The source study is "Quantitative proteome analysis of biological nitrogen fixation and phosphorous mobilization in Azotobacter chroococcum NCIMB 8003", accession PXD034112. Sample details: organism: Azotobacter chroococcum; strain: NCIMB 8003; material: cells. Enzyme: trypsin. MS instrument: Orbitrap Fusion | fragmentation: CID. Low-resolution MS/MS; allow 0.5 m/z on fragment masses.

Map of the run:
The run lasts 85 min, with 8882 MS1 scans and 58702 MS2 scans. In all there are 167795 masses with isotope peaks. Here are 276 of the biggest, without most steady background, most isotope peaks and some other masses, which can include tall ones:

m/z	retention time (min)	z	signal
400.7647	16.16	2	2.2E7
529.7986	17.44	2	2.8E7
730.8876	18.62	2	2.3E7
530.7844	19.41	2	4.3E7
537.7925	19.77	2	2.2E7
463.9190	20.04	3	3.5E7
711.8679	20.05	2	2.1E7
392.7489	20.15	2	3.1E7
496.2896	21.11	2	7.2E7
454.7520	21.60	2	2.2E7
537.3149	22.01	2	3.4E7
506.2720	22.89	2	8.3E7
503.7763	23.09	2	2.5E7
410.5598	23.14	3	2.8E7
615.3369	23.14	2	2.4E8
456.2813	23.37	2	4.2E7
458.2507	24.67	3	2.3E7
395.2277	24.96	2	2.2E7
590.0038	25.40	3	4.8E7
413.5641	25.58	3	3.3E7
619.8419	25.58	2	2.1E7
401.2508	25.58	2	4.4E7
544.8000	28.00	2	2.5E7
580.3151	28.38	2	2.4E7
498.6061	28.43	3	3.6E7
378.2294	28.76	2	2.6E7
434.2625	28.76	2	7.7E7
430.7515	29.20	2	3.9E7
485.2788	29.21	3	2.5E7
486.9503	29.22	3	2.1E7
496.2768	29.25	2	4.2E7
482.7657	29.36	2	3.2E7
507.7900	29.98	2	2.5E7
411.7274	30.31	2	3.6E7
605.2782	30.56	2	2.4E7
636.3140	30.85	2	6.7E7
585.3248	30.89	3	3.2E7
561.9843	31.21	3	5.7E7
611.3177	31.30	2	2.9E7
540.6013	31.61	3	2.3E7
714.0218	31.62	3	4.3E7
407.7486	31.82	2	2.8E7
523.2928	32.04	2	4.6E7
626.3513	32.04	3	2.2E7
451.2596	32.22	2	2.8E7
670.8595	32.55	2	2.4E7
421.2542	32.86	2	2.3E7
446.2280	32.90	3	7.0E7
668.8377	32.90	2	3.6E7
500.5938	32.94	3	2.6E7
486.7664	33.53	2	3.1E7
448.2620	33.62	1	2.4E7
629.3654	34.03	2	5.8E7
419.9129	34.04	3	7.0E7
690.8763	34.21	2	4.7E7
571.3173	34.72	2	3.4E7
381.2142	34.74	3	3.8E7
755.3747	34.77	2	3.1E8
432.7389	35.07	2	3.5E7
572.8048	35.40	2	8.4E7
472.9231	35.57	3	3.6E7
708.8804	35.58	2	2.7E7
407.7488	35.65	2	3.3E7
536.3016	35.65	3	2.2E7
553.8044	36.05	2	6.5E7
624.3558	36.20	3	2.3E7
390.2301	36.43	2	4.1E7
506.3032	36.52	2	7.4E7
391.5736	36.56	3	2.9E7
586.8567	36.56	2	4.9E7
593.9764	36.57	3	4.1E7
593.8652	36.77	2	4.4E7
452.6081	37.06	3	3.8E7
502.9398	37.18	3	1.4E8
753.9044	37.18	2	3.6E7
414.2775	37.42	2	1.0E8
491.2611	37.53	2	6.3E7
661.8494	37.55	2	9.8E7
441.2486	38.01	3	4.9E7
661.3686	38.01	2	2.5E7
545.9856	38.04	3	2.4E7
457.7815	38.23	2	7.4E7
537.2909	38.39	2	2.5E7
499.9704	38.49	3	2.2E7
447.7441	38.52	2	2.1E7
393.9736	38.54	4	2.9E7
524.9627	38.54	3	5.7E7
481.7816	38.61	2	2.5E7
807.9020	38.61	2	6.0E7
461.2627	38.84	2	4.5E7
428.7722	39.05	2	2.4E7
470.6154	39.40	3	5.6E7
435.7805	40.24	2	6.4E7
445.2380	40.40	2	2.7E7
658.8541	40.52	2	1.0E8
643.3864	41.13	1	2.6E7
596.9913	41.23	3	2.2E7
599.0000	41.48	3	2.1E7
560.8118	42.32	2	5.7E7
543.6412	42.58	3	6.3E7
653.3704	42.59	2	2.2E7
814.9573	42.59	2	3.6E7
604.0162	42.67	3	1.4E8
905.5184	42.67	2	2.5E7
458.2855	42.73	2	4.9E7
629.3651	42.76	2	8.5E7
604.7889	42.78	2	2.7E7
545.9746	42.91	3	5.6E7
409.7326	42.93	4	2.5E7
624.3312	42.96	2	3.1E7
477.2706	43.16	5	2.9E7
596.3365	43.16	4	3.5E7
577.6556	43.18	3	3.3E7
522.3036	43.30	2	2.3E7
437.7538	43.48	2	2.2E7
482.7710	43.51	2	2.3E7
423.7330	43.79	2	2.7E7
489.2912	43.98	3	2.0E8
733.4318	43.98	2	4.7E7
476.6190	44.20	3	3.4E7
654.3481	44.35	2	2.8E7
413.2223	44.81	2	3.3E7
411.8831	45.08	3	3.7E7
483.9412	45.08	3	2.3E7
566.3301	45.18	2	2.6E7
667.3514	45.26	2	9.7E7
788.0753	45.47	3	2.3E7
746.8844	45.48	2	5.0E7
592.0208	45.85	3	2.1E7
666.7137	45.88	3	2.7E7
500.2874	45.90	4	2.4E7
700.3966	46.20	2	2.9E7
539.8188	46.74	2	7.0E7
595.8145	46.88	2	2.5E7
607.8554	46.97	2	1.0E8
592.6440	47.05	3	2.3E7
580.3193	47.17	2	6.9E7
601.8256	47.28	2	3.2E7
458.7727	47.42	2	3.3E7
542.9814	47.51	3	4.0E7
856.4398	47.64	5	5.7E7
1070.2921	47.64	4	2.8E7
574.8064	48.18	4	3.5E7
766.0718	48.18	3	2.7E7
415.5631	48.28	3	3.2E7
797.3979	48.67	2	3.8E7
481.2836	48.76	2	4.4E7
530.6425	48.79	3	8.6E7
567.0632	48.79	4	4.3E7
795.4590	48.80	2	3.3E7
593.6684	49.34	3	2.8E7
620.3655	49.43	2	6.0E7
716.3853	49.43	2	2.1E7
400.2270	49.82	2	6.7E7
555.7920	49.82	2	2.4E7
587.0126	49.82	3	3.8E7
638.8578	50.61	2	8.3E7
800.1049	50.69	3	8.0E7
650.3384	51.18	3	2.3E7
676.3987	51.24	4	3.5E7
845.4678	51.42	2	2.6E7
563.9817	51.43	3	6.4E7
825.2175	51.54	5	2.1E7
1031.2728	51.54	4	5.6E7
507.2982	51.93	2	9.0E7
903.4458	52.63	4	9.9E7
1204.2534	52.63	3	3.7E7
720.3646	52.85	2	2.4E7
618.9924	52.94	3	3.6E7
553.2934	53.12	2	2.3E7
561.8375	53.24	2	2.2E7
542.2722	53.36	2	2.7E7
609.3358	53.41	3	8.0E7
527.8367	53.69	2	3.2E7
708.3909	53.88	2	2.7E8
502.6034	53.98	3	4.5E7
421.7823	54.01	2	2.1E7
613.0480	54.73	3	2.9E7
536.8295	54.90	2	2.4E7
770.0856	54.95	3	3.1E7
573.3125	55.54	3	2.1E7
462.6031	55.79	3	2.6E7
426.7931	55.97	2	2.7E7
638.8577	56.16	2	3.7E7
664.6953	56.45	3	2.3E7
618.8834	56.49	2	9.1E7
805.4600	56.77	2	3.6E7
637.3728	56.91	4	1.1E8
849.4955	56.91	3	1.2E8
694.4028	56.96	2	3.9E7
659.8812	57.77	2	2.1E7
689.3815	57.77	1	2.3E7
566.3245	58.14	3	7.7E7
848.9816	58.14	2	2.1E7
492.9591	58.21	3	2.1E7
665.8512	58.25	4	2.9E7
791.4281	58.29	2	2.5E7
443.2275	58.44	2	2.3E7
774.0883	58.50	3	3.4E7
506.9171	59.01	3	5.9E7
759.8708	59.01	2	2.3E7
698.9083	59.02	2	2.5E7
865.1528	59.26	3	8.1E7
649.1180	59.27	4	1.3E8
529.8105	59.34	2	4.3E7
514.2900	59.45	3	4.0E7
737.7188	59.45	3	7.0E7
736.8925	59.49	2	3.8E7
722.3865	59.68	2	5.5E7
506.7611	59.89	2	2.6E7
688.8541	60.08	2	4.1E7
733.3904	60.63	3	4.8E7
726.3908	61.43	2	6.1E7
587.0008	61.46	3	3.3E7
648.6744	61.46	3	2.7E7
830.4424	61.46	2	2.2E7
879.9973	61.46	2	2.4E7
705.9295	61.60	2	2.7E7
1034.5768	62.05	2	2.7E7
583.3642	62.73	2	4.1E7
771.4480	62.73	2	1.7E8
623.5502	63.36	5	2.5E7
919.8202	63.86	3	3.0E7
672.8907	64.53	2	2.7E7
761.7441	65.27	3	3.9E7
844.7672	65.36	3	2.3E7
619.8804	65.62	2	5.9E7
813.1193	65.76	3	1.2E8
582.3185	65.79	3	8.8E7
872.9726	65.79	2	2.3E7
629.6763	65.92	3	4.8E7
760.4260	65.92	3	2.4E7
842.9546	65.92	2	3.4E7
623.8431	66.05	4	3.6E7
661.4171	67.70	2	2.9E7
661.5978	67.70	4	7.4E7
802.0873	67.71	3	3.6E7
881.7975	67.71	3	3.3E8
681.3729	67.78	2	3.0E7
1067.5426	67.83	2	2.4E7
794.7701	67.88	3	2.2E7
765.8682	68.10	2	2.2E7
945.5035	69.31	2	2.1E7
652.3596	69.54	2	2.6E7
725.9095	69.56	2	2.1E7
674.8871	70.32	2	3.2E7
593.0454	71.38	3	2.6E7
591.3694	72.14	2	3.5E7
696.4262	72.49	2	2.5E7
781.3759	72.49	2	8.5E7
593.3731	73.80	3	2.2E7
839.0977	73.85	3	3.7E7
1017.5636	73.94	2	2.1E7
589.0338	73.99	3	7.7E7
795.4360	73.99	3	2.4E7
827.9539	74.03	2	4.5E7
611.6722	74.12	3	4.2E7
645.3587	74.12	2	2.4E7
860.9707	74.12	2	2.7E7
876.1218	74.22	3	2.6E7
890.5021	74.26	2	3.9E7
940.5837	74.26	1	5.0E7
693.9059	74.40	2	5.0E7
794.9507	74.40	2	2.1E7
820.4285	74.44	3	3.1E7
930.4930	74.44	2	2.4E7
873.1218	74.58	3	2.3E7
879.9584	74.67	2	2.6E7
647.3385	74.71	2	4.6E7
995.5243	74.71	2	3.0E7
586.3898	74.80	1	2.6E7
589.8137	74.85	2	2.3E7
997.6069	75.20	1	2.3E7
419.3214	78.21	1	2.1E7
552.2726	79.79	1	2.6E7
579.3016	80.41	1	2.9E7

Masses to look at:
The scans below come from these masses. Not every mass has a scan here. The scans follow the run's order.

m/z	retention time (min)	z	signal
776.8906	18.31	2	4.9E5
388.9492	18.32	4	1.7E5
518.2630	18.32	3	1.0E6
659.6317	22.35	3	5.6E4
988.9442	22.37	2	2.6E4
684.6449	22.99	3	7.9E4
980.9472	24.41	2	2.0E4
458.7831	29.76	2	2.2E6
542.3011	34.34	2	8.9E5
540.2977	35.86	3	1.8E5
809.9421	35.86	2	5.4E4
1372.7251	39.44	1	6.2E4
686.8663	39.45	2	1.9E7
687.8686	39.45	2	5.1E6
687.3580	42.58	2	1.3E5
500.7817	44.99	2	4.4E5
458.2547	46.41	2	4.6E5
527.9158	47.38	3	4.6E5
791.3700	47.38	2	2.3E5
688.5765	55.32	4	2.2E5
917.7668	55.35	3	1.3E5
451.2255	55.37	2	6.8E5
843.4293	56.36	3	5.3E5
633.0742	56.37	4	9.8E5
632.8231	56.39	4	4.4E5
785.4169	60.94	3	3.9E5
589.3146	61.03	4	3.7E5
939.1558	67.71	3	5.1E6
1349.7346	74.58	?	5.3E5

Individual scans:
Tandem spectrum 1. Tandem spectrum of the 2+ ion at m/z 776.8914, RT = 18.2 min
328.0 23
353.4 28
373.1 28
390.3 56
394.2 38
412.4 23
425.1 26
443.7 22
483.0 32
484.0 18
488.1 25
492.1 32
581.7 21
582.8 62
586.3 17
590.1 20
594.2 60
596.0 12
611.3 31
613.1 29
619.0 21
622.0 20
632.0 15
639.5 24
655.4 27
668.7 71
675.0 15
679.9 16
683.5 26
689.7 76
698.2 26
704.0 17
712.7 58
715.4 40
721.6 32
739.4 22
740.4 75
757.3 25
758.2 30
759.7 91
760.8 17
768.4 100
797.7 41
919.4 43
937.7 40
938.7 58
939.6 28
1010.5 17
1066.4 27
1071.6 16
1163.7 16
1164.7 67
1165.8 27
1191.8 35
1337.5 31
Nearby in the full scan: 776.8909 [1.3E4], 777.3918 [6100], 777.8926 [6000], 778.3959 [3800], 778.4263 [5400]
Assignment: C[Carbamidomethyl]DNPEVVKQHQAK
Probability: 99%
Not ruled out: none found
Assigned peaks:
373.1: b3-NH3
390.3: b3
582.8: y10(2+)
611.3: y5
639.5: y11(2+)
668.7: b11(2+)
698.2: b6-NH3
704.0: b12(2+)
715.4: b6
739.4: y6
937.7: y8
1163.7: y10

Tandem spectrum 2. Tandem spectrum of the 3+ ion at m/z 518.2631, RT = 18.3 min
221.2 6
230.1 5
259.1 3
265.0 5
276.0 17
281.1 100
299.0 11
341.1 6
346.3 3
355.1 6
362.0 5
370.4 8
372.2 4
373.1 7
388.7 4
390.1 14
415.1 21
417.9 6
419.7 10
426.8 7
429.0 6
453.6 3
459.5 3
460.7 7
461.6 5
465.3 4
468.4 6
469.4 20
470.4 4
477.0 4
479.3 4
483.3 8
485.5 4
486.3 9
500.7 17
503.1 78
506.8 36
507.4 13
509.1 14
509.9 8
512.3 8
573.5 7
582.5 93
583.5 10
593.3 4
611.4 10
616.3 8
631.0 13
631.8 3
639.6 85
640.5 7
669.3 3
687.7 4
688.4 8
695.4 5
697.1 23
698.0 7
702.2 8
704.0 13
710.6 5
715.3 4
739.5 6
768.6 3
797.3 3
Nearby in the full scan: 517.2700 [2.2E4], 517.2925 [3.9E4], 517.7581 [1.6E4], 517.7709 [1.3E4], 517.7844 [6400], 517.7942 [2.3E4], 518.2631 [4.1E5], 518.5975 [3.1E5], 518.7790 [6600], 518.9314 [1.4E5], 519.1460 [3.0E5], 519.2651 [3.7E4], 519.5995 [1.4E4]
Same neutral mass as scan 1, at another charge and at about the same time. Recurring here: that scan's b3, b6, b12(2+), y5, y6, y10(2+) and y11(2+).
Assignment: C[Carbamidomethyl]DNPEVVKQHQAK
Probability: 99%
Not ruled out: none found
Assigned peaks:
276.0: b2
346.3: y3
370.4: y6(2+)
372.2: b3-H2O
390.1: b3
419.7: y7(2+)
469.4: y8(2+)
483.3: y4
512.3: p-H2O(3+)
582.5: y10(2+)
611.4: y5
616.3: b5
639.6: y11(2+)
697.1: y12(2+)
704.0: b12(2+)
715.3: b6
739.5: y6

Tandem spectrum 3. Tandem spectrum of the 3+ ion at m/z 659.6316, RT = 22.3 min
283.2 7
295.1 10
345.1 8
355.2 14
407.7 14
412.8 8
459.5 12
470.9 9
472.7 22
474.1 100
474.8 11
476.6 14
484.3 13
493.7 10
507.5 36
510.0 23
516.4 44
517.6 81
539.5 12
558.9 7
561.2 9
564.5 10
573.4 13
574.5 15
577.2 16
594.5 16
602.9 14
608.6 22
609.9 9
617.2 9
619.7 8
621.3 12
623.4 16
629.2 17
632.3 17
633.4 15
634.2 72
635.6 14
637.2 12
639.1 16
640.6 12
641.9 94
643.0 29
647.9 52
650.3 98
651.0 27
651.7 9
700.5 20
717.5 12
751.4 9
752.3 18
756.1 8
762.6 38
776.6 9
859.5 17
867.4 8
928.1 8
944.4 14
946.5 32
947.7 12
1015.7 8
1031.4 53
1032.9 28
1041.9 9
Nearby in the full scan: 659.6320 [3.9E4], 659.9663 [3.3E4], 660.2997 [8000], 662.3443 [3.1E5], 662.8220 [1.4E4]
Assignment: M[Oxidation]NHC[Carbamidomethyl]ISGQSPSQGTTEAR
Probability: 99%
Not ruled out: none found
Assigned peaks:
472.7: b8(2+)
474.1: y9(2+)
516.4: b9(2+)
517.6: y10(2+)
577.2: y5
608.6: b11(2+)
609.9: y12(2+)
634.2: y6
751.4: b14(2+)
762.6: y7
944.4: b8
946.5: y9
947.7: y9+i
1031.4: b9

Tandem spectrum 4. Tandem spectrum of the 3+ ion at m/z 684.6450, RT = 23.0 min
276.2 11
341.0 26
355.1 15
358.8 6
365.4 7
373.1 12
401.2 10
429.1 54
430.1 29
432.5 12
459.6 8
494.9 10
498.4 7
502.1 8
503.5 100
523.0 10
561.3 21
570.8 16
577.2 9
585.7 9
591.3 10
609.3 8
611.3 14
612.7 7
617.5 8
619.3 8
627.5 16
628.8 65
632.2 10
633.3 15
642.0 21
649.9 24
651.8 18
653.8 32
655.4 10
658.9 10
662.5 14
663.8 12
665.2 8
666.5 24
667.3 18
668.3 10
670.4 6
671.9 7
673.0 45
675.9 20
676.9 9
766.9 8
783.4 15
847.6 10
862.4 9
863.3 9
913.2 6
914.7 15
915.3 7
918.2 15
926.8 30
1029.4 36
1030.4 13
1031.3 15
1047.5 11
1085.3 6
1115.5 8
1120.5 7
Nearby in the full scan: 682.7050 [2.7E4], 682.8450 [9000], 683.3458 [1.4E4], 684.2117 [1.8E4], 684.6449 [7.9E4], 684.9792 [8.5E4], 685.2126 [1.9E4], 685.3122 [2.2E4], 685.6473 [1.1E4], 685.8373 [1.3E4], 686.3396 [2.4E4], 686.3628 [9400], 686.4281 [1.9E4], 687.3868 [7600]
Assignment: EAESERVMDSNDQEKER
Probability: 80%
Not ruled out: none found
Assigned peaks:
401.2: b7(2+)
432.5: y3
503.5: y8(2+)
561.3: y4
617.5: y10-H2O(2+)
675.9: y11(2+)
783.4: b7-H2O
915.3: b8-NH3
926.8: y15(2+)
1029.4: b9-H2O
1030.4: b9-H2O+i
1047.5: b9
1120.5: y9

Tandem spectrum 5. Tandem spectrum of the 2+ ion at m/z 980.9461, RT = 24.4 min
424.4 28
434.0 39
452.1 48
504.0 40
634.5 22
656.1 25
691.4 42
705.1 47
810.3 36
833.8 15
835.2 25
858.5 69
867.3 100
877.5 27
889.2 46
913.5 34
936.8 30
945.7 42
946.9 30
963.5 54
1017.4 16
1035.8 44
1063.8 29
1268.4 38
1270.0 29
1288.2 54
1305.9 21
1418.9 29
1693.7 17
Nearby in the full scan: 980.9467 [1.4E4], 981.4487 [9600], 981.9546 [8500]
Assignment: MNHC[Carbamidomethyl]ISGQSPSQGTTEAR
Probability: 90%
Not ruled out: none found
Assigned peaks:
634.5: y6
656.1: b5 or b12-NH3(2+)
858.5: y16(2+) or b16(2+)
1305.9: y13
1418.9: y14

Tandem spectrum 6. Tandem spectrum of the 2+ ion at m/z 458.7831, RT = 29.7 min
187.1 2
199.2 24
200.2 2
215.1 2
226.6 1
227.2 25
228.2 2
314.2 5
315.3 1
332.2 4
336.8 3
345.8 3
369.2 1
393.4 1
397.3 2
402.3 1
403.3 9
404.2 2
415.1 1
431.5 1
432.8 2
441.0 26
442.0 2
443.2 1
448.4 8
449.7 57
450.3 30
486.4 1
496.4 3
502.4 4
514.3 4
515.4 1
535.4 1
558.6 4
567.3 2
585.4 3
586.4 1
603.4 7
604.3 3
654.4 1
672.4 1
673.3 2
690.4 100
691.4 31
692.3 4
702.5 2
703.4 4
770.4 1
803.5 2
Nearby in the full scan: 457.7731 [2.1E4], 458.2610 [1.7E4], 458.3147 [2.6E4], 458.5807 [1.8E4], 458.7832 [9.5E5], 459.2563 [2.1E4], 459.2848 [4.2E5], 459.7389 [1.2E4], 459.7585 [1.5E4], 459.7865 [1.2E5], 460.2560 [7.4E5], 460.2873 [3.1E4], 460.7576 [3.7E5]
Assignment: LLSTVAGQK
Probability: 99%
Not ruled out: none found
Assigned peaks:
199.2: a2
227.2: b2
332.2: y3
345.8: y7(2+)
403.3: y4
404.2: y4+i
449.7: p-H2O(2+)
496.4: b5-H2O
502.4: y5
514.3: b5
515.4: b5+i
603.4: y6
604.3: y6+i
690.4: y7
691.4: y7+i

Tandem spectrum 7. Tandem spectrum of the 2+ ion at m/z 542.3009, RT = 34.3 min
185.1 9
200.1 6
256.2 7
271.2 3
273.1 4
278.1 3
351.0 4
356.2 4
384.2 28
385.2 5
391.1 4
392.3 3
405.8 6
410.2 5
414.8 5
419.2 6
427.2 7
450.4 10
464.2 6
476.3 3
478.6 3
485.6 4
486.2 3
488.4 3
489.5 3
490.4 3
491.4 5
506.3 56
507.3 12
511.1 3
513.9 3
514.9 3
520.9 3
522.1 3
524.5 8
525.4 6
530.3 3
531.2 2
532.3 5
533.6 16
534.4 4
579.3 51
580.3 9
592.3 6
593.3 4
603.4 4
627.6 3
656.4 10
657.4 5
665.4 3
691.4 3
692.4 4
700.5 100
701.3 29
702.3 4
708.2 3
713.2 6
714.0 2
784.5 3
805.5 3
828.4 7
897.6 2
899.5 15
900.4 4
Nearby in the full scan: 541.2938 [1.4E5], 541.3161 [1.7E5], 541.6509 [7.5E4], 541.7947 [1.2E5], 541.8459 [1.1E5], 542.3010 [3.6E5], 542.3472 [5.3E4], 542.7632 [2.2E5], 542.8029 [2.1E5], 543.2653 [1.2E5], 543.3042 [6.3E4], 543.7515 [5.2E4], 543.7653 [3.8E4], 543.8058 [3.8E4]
Assignment: LAAQPALEDR
Probability: 99%
Not ruled out: none found
Assigned peaks:
185.1: b2
256.2: b3
273.1: y2-NH3
356.2: a4
384.2: b4
385.2: b4+i
419.2: y3
450.4: y8(2+)
464.2: b5-NH3
532.3: y4
533.6: p-H2O(2+)
603.4: y5
665.4: b7
700.5: y6
701.3: y6+i
828.4: y7
899.5: y8
900.4: y8+i

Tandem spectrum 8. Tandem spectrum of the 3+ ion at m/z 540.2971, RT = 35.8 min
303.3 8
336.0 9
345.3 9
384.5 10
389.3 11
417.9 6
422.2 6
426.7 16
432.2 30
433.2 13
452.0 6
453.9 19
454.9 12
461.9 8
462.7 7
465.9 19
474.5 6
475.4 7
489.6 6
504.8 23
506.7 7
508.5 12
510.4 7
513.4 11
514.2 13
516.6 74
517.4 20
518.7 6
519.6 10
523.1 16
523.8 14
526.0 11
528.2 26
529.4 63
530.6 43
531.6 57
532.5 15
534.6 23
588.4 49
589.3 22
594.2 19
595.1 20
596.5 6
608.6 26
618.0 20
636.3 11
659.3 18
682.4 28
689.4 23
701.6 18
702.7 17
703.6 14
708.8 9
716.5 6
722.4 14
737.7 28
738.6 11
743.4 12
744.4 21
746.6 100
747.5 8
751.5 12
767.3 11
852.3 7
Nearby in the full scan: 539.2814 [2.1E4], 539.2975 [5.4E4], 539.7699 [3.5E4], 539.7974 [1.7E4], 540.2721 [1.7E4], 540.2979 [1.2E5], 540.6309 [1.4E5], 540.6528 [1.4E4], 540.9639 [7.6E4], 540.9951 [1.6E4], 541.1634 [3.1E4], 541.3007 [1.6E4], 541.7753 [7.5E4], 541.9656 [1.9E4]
Assignment: IIRPSAEYTGVEQR
Probability: 90%
Not ruled out: none found
Assigned peaks:
303.3: y2
384.5: b7(2+)
417.9: y7-H2O(2+)
426.7: y7(2+)
432.2: y3
465.9: b8(2+)
516.6: b9(2+)
531.6: y4
532.5: y4+i
534.6: p-H2O(3+)
588.4: y5
589.3: y5+i
689.4: y6
767.3: b7
852.3: y7

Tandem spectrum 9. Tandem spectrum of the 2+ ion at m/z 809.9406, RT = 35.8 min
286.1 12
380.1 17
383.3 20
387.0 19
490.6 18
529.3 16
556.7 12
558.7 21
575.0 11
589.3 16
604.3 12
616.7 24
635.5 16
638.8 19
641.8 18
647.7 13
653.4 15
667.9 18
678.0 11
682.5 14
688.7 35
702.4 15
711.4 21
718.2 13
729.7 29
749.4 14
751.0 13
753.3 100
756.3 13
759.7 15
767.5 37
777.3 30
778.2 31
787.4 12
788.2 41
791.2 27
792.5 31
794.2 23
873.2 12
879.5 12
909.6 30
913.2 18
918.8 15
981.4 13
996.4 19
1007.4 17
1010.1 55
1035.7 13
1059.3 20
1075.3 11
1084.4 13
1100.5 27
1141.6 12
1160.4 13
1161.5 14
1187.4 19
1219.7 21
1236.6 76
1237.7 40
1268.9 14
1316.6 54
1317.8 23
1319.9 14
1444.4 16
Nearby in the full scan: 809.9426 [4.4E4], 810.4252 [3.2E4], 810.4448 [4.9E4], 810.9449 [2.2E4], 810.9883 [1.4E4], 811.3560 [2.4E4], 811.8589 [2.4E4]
Assignment: IIRPSAEYTGVEQR
Probability: 98%
Not ruled out: none found
Assigned peaks:
383.3: b3
749.4: b7-H2O
753.3: y13(2+)
767.5: b7
981.4: y8
1236.6: y11
1237.7: y11+i
1316.6: b12

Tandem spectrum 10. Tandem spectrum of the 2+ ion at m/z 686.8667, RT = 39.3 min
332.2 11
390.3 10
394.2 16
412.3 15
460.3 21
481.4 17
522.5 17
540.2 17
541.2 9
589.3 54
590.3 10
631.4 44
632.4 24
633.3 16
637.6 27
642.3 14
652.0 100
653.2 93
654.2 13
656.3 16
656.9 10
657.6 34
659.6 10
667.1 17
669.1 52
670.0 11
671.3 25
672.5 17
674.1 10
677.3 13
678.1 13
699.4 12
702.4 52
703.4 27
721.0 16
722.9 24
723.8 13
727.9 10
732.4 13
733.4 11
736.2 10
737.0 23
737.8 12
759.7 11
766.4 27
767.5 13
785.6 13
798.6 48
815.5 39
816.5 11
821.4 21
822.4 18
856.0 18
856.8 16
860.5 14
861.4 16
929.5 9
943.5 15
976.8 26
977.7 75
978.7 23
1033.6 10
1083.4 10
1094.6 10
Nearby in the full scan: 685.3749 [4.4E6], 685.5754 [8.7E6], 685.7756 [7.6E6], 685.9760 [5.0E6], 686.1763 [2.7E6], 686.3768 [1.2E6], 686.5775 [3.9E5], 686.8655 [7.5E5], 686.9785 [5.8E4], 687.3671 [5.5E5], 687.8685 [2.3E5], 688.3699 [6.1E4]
Assignment: EQATQIIEQANK
Probability: 99%
Not ruled out: none found
Assigned peaks:
332.2: y3
412.3: b4-H2O
460.3: y4
540.2: b5-H2O
589.3: y5
590.3: y5+i
671.3: b6
702.4: y6
703.4: y6+i
766.4: b7-H2O
767.5: b7-H2O+i
815.5: y7
816.5: y7+i
943.5: y8
1094.6: b10-H2O

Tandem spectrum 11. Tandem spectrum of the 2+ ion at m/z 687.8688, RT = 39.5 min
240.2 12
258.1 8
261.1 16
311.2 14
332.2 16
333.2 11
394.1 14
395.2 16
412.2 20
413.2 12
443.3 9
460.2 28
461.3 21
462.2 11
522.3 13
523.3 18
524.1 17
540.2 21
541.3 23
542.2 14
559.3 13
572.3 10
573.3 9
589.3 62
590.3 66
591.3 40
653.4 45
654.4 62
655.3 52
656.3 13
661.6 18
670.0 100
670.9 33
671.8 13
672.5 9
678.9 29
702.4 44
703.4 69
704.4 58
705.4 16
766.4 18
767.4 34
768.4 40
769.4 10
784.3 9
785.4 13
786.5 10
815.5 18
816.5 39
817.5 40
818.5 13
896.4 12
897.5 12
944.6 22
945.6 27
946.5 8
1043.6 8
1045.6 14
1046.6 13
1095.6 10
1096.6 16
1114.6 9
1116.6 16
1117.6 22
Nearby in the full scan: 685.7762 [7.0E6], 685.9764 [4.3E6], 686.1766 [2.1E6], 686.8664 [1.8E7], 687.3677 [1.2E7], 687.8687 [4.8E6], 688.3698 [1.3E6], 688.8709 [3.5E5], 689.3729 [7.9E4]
Assignment: EQATQ[Deamidated]IIEQANK picked at isotope +1
Probability: 70%
Not ruled out: EQATQIIEQ[Deamidated]ANK picked at isotope +1 (15%)
Assigned peaks for the leading candidate:
240.2: b2-H2O
258.1: b2
261.1: y2
311.2: b3-H2O
332.2: y3
412.2: b4-H2O
443.3: y4-NH3
460.2: y4
541.3: b5-H2O
559.3: b5
572.3: y5-NH3
589.3: y5
654.4: b6-H2O
672.5: b6
702.4: y6
767.4: b7-H2O
785.4: b7
815.5: y7
896.4: b8-H2O
944.6: y8
1045.6: y9
1095.6: b10-H2O
1096.6: b10-NH3
1116.6: y10

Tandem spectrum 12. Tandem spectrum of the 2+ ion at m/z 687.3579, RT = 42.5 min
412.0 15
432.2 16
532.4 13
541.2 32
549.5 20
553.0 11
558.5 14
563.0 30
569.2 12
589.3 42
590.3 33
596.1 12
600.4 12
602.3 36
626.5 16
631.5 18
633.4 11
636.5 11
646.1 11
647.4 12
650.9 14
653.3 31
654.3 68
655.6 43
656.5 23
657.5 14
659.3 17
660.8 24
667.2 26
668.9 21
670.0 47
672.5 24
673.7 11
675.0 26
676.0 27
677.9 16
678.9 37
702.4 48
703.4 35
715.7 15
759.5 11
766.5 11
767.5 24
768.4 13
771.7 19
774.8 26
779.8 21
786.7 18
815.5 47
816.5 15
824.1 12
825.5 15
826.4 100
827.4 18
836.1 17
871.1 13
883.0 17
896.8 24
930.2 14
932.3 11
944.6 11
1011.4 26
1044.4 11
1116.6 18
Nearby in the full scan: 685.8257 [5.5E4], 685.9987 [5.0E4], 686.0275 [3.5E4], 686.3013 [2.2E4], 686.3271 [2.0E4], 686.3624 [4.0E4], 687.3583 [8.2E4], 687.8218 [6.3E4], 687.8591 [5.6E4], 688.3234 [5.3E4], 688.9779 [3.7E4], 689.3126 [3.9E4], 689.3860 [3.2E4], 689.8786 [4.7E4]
Compared with scan 10, this peptide measures about 0.98 Da heavier. Recurring here: that scan's y5, y6 and y7.
Assignment: EQATQ[Deamidated]IIEQANK
Probability: 60%
Not ruled out: EQ[Deamidated]ATQIIEQANK (10%)
Assigned peaks for the leading candidate:
541.2: b5-H2O
589.3: y5
654.3: b6-H2O
672.5: b6
702.4: y6
767.5: b7-H2O
815.5: y7
816.5: y7+i
944.6: y8
1116.6: y10

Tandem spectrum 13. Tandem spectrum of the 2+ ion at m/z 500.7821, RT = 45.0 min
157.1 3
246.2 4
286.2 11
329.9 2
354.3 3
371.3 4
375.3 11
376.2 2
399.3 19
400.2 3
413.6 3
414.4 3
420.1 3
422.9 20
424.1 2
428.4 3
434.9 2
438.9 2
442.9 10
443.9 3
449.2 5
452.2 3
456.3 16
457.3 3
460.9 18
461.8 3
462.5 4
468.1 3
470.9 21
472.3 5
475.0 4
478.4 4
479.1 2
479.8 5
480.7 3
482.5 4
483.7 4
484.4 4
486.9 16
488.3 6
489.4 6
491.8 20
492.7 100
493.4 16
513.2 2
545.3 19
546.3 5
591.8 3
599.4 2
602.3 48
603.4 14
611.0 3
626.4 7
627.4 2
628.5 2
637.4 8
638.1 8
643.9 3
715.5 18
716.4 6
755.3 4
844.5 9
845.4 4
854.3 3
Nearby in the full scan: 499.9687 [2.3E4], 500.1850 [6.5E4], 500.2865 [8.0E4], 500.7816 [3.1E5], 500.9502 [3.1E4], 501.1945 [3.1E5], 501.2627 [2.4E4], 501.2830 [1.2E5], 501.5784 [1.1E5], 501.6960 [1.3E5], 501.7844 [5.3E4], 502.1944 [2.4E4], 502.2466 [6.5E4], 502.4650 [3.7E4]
Assignment: GVELGGLEAR
Probability: 99%
Not ruled out: none found
Assigned peaks:
246.2: y2
286.2: b3
371.3: a4
375.3: y3
376.2: y3+i
399.3: b4
400.2: b4+i
422.9: y8(2+)
456.3: b5
457.3: b5+i
488.3: y4
491.8: p-H2O(2+)
492.7: p-NH3(2+)
513.2: b6
545.3: y5
546.3: y5+i
602.3: y6
603.4: y6+i
626.4: b7
627.4: b7+i
715.5: y7
716.4: y7+i
755.3: b8
844.5: y8
845.4: y8+i

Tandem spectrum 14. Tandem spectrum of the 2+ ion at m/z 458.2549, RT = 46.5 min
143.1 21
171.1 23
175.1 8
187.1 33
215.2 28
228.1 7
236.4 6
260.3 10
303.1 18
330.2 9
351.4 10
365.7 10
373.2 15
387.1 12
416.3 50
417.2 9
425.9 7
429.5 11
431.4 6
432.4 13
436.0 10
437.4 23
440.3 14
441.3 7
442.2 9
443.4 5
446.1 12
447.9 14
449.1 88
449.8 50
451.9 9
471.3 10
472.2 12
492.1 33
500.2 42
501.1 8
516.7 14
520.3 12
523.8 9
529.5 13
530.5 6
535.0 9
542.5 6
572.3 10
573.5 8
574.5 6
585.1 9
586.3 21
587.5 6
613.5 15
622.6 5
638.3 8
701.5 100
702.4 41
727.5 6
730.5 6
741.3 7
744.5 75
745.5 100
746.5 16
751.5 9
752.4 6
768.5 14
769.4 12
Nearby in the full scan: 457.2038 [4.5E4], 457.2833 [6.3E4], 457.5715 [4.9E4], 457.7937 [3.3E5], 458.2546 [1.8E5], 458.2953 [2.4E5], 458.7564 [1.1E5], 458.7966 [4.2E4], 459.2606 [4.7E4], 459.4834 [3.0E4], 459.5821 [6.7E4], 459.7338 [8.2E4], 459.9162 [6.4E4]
Assignment: DVDGLLQR
Probability: 50%
Not ruled out: DVDGILQR (50%)
Assigned peaks for the leading candidate:
175.1: y1
187.1: a2
215.2: b2
303.1: y2
330.2: b3
351.4: y6(2+)
387.1: b4
416.3: y3
417.2: y3+i
449.1: p-H2O(2+)
500.2: b5
501.1: b5+i
529.5: y4
530.5: y4+i
586.3: y5
587.5: y5+i
613.5: b6
701.5: y6
702.4: y6+i
741.3: b7

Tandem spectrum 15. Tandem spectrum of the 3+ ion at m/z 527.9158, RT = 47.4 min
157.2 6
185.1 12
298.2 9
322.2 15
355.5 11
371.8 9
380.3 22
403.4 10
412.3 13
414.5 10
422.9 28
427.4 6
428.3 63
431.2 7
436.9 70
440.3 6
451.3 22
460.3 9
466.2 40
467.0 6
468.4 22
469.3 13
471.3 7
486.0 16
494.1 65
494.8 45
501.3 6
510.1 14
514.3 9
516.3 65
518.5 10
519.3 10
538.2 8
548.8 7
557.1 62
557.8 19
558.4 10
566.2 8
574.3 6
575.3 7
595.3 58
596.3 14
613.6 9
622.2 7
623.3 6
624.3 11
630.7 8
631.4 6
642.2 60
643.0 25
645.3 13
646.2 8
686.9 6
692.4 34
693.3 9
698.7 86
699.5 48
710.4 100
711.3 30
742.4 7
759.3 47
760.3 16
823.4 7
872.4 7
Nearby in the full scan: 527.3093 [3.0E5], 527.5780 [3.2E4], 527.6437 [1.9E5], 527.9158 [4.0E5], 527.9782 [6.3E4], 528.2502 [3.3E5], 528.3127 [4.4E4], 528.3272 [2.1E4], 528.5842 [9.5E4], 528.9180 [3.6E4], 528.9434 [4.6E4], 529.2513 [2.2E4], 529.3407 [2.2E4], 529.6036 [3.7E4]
Assignment: C[Carbamidomethyl]HYLANIDGSEFR
Probability: 99%
Not ruled out: none found
Assigned peaks:
157.2: y1-H2O
298.2: b2 or y5(2+)
322.2: y2
380.3: b6(2+)
403.4: y7-H2O(2+)
412.3: y7(2+)
436.9: b7(2+)
451.3: y3
460.3: y8-H2O(2+)
494.1: b8(2+)
538.2: y4
574.3: b4
595.3: y5
596.3: y5+i
630.7: b11(2+)
645.3: b5
710.4: y6
759.3: b6
760.3: b6+i
823.4: y7
872.4: b7

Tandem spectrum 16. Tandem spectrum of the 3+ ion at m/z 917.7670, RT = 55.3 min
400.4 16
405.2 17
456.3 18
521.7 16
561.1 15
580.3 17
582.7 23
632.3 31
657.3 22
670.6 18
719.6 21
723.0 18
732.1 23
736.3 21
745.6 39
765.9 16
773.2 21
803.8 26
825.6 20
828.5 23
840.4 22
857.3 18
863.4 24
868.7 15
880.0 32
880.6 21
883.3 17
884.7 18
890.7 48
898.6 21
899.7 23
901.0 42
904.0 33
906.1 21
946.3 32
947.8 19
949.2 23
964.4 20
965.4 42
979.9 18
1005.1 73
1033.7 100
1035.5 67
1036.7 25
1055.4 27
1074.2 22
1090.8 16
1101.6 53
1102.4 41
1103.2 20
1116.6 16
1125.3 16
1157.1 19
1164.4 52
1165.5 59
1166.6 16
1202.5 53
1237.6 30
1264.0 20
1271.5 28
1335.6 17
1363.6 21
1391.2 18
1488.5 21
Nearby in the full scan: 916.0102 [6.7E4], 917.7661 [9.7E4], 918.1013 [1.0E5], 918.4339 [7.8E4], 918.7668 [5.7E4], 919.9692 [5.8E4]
Assignment: DYAAEHGLSEESQAVEAGFKEQAER
Probability: 99%
Not ruled out: none found
Assigned peaks:
632.3: y5
723.0: y13-H2O(2+)
732.1: y13(2+)
840.4: y15(2+) or b8-NH3
857.3: b8
964.4: y8
1035.5: y9
1036.7: y9+i
1055.4: b10-H2O
1101.6: y20(2+)
1125.3: b21(2+)
1164.4: y10
1202.5: b11
1237.6: y23(2+)
1271.5: b12-H2O
1488.5: b14

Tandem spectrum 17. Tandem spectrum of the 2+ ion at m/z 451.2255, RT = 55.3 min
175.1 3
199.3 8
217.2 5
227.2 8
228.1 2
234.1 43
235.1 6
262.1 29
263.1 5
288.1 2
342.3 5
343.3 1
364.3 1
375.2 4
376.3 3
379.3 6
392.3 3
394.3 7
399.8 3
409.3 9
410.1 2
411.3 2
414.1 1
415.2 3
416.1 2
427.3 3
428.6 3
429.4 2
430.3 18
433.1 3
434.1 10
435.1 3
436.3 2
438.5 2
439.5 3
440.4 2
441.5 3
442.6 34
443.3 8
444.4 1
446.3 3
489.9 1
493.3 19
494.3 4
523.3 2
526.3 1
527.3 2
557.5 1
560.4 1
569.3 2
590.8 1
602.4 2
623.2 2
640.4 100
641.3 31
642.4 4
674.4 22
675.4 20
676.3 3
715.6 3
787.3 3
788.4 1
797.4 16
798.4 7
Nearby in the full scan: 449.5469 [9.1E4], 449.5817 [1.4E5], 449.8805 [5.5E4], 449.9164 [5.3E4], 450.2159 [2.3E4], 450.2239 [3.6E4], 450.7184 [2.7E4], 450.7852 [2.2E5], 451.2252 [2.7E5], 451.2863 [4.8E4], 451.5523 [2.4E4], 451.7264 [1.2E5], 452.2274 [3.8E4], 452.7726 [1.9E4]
Assignment: NFFNGFR
Probability: 70%
Not ruled out: none found
Assigned peaks:
175.1: y1
234.1: a2
262.1: b2
379.3: y3
392.3: b3-NH3
394.3: y6(2+)
409.3: b3
410.1: b3+i
442.6: p-H2O(2+)
493.3: y4
494.3: y4+i
523.3: b4
640.4: y5
641.3: y5+i

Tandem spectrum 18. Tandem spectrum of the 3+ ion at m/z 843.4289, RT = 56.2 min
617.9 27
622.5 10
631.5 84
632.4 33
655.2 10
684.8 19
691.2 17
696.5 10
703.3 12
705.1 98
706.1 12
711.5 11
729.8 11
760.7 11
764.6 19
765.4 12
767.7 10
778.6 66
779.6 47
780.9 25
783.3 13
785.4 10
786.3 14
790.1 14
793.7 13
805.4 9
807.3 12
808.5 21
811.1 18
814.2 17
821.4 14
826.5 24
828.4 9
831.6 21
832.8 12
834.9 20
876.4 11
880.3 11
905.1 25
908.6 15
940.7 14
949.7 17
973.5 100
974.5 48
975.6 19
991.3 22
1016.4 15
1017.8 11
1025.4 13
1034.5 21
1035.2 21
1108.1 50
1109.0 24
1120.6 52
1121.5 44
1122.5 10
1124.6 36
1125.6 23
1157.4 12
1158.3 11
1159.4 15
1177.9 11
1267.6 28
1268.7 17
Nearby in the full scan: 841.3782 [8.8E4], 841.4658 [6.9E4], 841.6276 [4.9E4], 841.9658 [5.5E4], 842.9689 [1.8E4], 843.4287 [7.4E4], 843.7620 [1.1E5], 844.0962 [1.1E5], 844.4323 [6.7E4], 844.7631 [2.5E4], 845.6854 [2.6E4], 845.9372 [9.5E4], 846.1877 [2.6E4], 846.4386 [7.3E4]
Assignment: LVAERLPESEHFFPEDQITDR
Probability: 99%
Not ruled out: none found
Assigned peaks:
631.5: b11(2+)
703.3: y11(2+)
705.1: b12(2+)
778.6: b13(2+)
811.1: y13(2+)
876.4: y7
908.6: b8
973.5: y8
974.5: y8+i
1120.6: y9
1121.5: y9+i
1124.6: b10
1125.6: b10+i
1267.6: y10
1268.7: y10+i

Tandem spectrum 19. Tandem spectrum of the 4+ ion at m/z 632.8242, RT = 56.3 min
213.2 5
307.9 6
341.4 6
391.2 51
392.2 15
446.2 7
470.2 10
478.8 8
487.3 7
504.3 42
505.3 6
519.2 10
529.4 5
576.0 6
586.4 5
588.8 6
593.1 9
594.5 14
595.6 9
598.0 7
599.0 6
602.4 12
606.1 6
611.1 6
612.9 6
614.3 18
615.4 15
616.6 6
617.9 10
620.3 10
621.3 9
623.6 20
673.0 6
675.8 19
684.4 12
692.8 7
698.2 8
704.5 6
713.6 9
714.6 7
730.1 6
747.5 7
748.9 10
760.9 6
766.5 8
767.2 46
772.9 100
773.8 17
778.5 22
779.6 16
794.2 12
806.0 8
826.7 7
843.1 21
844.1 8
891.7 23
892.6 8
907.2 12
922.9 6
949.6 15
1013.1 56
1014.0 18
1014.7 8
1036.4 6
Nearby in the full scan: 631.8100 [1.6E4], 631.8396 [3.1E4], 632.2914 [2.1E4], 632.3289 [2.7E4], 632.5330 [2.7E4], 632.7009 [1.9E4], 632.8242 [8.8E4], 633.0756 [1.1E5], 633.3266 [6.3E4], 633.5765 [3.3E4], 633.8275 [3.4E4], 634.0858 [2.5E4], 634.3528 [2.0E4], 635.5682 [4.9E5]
Assignment: LVAERLPESEHFFPEDQITDR
Probability: 99%
Not ruled out: none found
Assigned peaks:
213.2: b2
391.2: y3
392.2: y3+i
504.3: y4
505.3: y4+i
614.3: y5-H2O
675.8: b17(3+)
713.6: b18(3+)
747.5: y6
767.2: y12(2+)
772.9: y19(3+)
778.5: b13(2+)
806.0: y20(3+)
891.7: b15(2+)
1013.1: b17(2+)

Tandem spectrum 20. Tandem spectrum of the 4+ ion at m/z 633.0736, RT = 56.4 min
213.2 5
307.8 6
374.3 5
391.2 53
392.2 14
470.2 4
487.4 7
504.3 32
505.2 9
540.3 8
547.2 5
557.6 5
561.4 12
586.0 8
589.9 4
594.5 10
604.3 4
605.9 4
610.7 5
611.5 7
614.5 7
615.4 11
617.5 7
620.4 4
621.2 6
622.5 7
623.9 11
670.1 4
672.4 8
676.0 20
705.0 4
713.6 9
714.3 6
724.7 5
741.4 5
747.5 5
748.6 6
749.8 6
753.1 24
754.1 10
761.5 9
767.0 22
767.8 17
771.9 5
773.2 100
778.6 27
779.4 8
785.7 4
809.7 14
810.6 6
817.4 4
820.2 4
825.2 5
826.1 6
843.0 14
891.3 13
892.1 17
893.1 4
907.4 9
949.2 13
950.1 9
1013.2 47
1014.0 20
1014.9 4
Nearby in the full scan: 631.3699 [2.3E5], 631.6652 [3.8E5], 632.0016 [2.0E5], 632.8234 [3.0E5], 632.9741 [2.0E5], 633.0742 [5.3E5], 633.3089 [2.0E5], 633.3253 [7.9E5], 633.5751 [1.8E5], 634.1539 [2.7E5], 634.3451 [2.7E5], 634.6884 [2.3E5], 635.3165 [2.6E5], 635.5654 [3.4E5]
Assignment: LVAERLPESEHFFPEDQITDR picked at isotope +1
Probability: 98%
Not ruled out: none found
Assigned peaks:
213.2: b2
391.2: y3
392.2: y3+i
504.3: y4
505.2: y4+i
676.0: b17(3+)
705.0: b12(2+)
713.6: b18(3+)
747.5: y6
761.5: b7-H2O
767.8: y12(2+)
773.2: y19(3+)
778.6: b13(2+)
891.3: b15(2+) or b8-NH3
949.2: b16(2+)
1013.2: b17(2+)

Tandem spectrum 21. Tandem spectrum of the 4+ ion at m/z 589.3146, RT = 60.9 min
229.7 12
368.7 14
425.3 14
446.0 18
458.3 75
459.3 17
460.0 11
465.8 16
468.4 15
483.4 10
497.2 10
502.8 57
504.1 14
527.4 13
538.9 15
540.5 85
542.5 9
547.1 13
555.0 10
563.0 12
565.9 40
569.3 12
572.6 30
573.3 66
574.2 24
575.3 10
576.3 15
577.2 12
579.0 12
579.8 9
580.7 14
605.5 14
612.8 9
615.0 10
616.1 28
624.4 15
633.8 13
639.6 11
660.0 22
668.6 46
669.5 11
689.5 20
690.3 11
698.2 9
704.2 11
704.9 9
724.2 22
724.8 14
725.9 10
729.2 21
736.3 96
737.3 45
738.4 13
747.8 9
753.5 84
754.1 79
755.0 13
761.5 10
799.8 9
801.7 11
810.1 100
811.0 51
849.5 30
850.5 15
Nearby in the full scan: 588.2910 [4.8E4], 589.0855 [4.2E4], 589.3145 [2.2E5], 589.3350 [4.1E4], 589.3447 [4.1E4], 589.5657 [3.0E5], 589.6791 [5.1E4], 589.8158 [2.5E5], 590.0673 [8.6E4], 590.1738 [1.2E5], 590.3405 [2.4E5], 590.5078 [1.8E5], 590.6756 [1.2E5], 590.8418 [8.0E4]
Assignment: AVPAHFLHSVGNFQLYDPVSR
Probability: 99%
Not ruled out: none found
Assigned peaks:
368.7: b7(2+) or y6(2+)
458.3: y4
459.3: y4+i
502.8: b14(3+)
540.5: y14(3+) or b15(3+)
573.3: y5
574.2: y5+i
616.1: b12(2+)
736.3: y6
737.3: y6+i
753.5: b14(2+)
810.1: b15(2+) or y14(2+)
849.5: y7
850.5: y7+i

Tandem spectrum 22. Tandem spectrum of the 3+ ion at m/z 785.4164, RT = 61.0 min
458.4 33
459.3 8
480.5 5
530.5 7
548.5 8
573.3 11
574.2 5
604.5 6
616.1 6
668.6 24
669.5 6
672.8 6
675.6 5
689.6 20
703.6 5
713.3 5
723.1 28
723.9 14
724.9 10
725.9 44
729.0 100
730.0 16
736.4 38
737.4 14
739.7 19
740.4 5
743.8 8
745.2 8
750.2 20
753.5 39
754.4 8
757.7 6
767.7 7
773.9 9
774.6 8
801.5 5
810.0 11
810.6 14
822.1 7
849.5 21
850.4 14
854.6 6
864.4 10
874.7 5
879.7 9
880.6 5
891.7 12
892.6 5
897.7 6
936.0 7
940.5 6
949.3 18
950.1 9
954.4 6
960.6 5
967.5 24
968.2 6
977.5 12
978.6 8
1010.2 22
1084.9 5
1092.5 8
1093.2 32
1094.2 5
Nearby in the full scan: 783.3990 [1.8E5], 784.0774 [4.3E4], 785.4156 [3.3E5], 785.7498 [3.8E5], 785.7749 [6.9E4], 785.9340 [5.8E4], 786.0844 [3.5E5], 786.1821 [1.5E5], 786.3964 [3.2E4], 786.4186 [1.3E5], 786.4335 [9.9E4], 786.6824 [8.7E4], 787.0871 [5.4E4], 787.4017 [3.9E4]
Same neutral mass as scan 21, at another charge and at about the same time. The peaks in common include scan 21's b14(2+), y4, y5 and y7.
Assignment: AVPAHFLHSVGNFQLYDPVSR
Probability: 99%
Not ruled out: none found
Assigned peaks:
458.4: y4
459.3: y4+i
530.5: b10(2+)
573.3: y5
574.2: y5+i
689.6: b13(2+)
729.0: y19(3+)
736.4: y6 or b7
753.5: b14(2+)
810.0: y14(2+) or b15(2+)
849.5: y7
850.4: y7+i
891.7: b16(2+)
977.5: y8
978.6: y8+i
1092.5: y19(2+)

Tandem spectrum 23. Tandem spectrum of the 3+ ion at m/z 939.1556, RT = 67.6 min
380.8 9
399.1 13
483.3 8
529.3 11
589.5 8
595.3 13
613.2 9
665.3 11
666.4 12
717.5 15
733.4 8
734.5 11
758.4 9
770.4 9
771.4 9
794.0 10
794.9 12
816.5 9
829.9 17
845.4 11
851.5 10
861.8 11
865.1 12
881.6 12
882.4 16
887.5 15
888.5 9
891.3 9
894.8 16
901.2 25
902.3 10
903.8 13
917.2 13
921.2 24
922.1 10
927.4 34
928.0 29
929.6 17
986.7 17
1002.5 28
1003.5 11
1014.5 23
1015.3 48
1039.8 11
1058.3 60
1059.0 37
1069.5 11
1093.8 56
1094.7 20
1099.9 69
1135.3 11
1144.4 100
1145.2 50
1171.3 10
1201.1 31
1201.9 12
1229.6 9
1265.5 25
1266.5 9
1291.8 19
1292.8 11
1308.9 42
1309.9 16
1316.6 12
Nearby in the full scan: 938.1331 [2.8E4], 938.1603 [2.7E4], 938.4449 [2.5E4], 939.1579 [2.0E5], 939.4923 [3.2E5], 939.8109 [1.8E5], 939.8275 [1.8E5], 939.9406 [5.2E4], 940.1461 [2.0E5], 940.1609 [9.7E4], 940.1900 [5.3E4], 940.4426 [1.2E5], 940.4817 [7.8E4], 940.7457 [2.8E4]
Assignment: QASEITASGIEAAANAAGQAAAQAASGKKTA
Probability: 99%
Not ruled out: none found
Assigned peaks:
399.1: b4-NH3
529.3: b5
613.2: b6-NH3
733.4: y8
734.5: b16-H2O(2+)
758.4: y17(2+)
794.0: y18(2+)
845.4: b9
865.1: y20(2+)
929.6: y21(2+)
1014.5: y23(2+)
1058.3: y24(2+)
1093.8: y25(2+)
1144.4: y26(2+)
1201.1: y27(2+)
1229.6: b13
1265.5: y28(2+)
1308.9: y29(2+)

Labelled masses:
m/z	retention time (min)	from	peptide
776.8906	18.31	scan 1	C[Carbamidomethyl]DNPEVVKQHQAK
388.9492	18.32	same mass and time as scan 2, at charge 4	C[Carbamidomethyl]DNPEVVKQHQAK
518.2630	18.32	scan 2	C[Carbamidomethyl]DNPEVVKQHQAK
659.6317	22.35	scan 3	M[Oxidation]NHC[Carbamidomethyl]ISGQSPSQGTTEAR
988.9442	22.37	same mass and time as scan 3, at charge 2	M[Oxidation]NHC[Carbamidomethyl]ISGQSPSQGTTEAR
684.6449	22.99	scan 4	EAESERVMDSNDQEKER (uncertain)
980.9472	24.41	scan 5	MNHC[Carbamidomethyl]ISGQSPSQGTTEAR
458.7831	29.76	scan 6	LLSTVAGQK
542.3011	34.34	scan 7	LAAQPALEDR
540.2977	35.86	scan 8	IIRPSAEYTGVEQR
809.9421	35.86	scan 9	IIRPSAEYTGVEQR
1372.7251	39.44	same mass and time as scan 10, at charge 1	EQATQIIEQANK
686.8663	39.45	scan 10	EQATQIIEQANK
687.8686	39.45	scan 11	EQATQ[Deamidated]IIEQANK picked at isotope +1 (uncertain)
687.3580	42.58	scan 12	EQATQ[Deamidated]IIEQANK (uncertain)
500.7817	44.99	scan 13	GVELGGLEAR
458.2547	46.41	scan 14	DVDGLLQR (I or L uncertain)
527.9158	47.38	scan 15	C[Carbamidomethyl]HYLANIDGSEFR
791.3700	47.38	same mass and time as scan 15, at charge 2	C[Carbamidomethyl]HYLANIDGSEFR
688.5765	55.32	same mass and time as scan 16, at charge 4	DYAAEHGLSEESQAVEAGFKEQAER
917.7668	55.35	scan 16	DYAAEHGLSEESQAVEAGFKEQAER
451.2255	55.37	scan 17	NFFNGFR (uncertain)
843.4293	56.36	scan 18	LVAERLPESEHFFPEDQITDR
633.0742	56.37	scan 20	LVAERLPESEHFFPEDQITDR picked at isotope +1
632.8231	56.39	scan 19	LVAERLPESEHFFPEDQITDR
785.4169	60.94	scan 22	AVPAHFLHSVGNFQLYDPVSR
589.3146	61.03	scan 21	AVPAHFLHSVGNFQLYDPVSR
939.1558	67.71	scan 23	QASEITASGIEAAANAAGQAAAQAASGKKTA
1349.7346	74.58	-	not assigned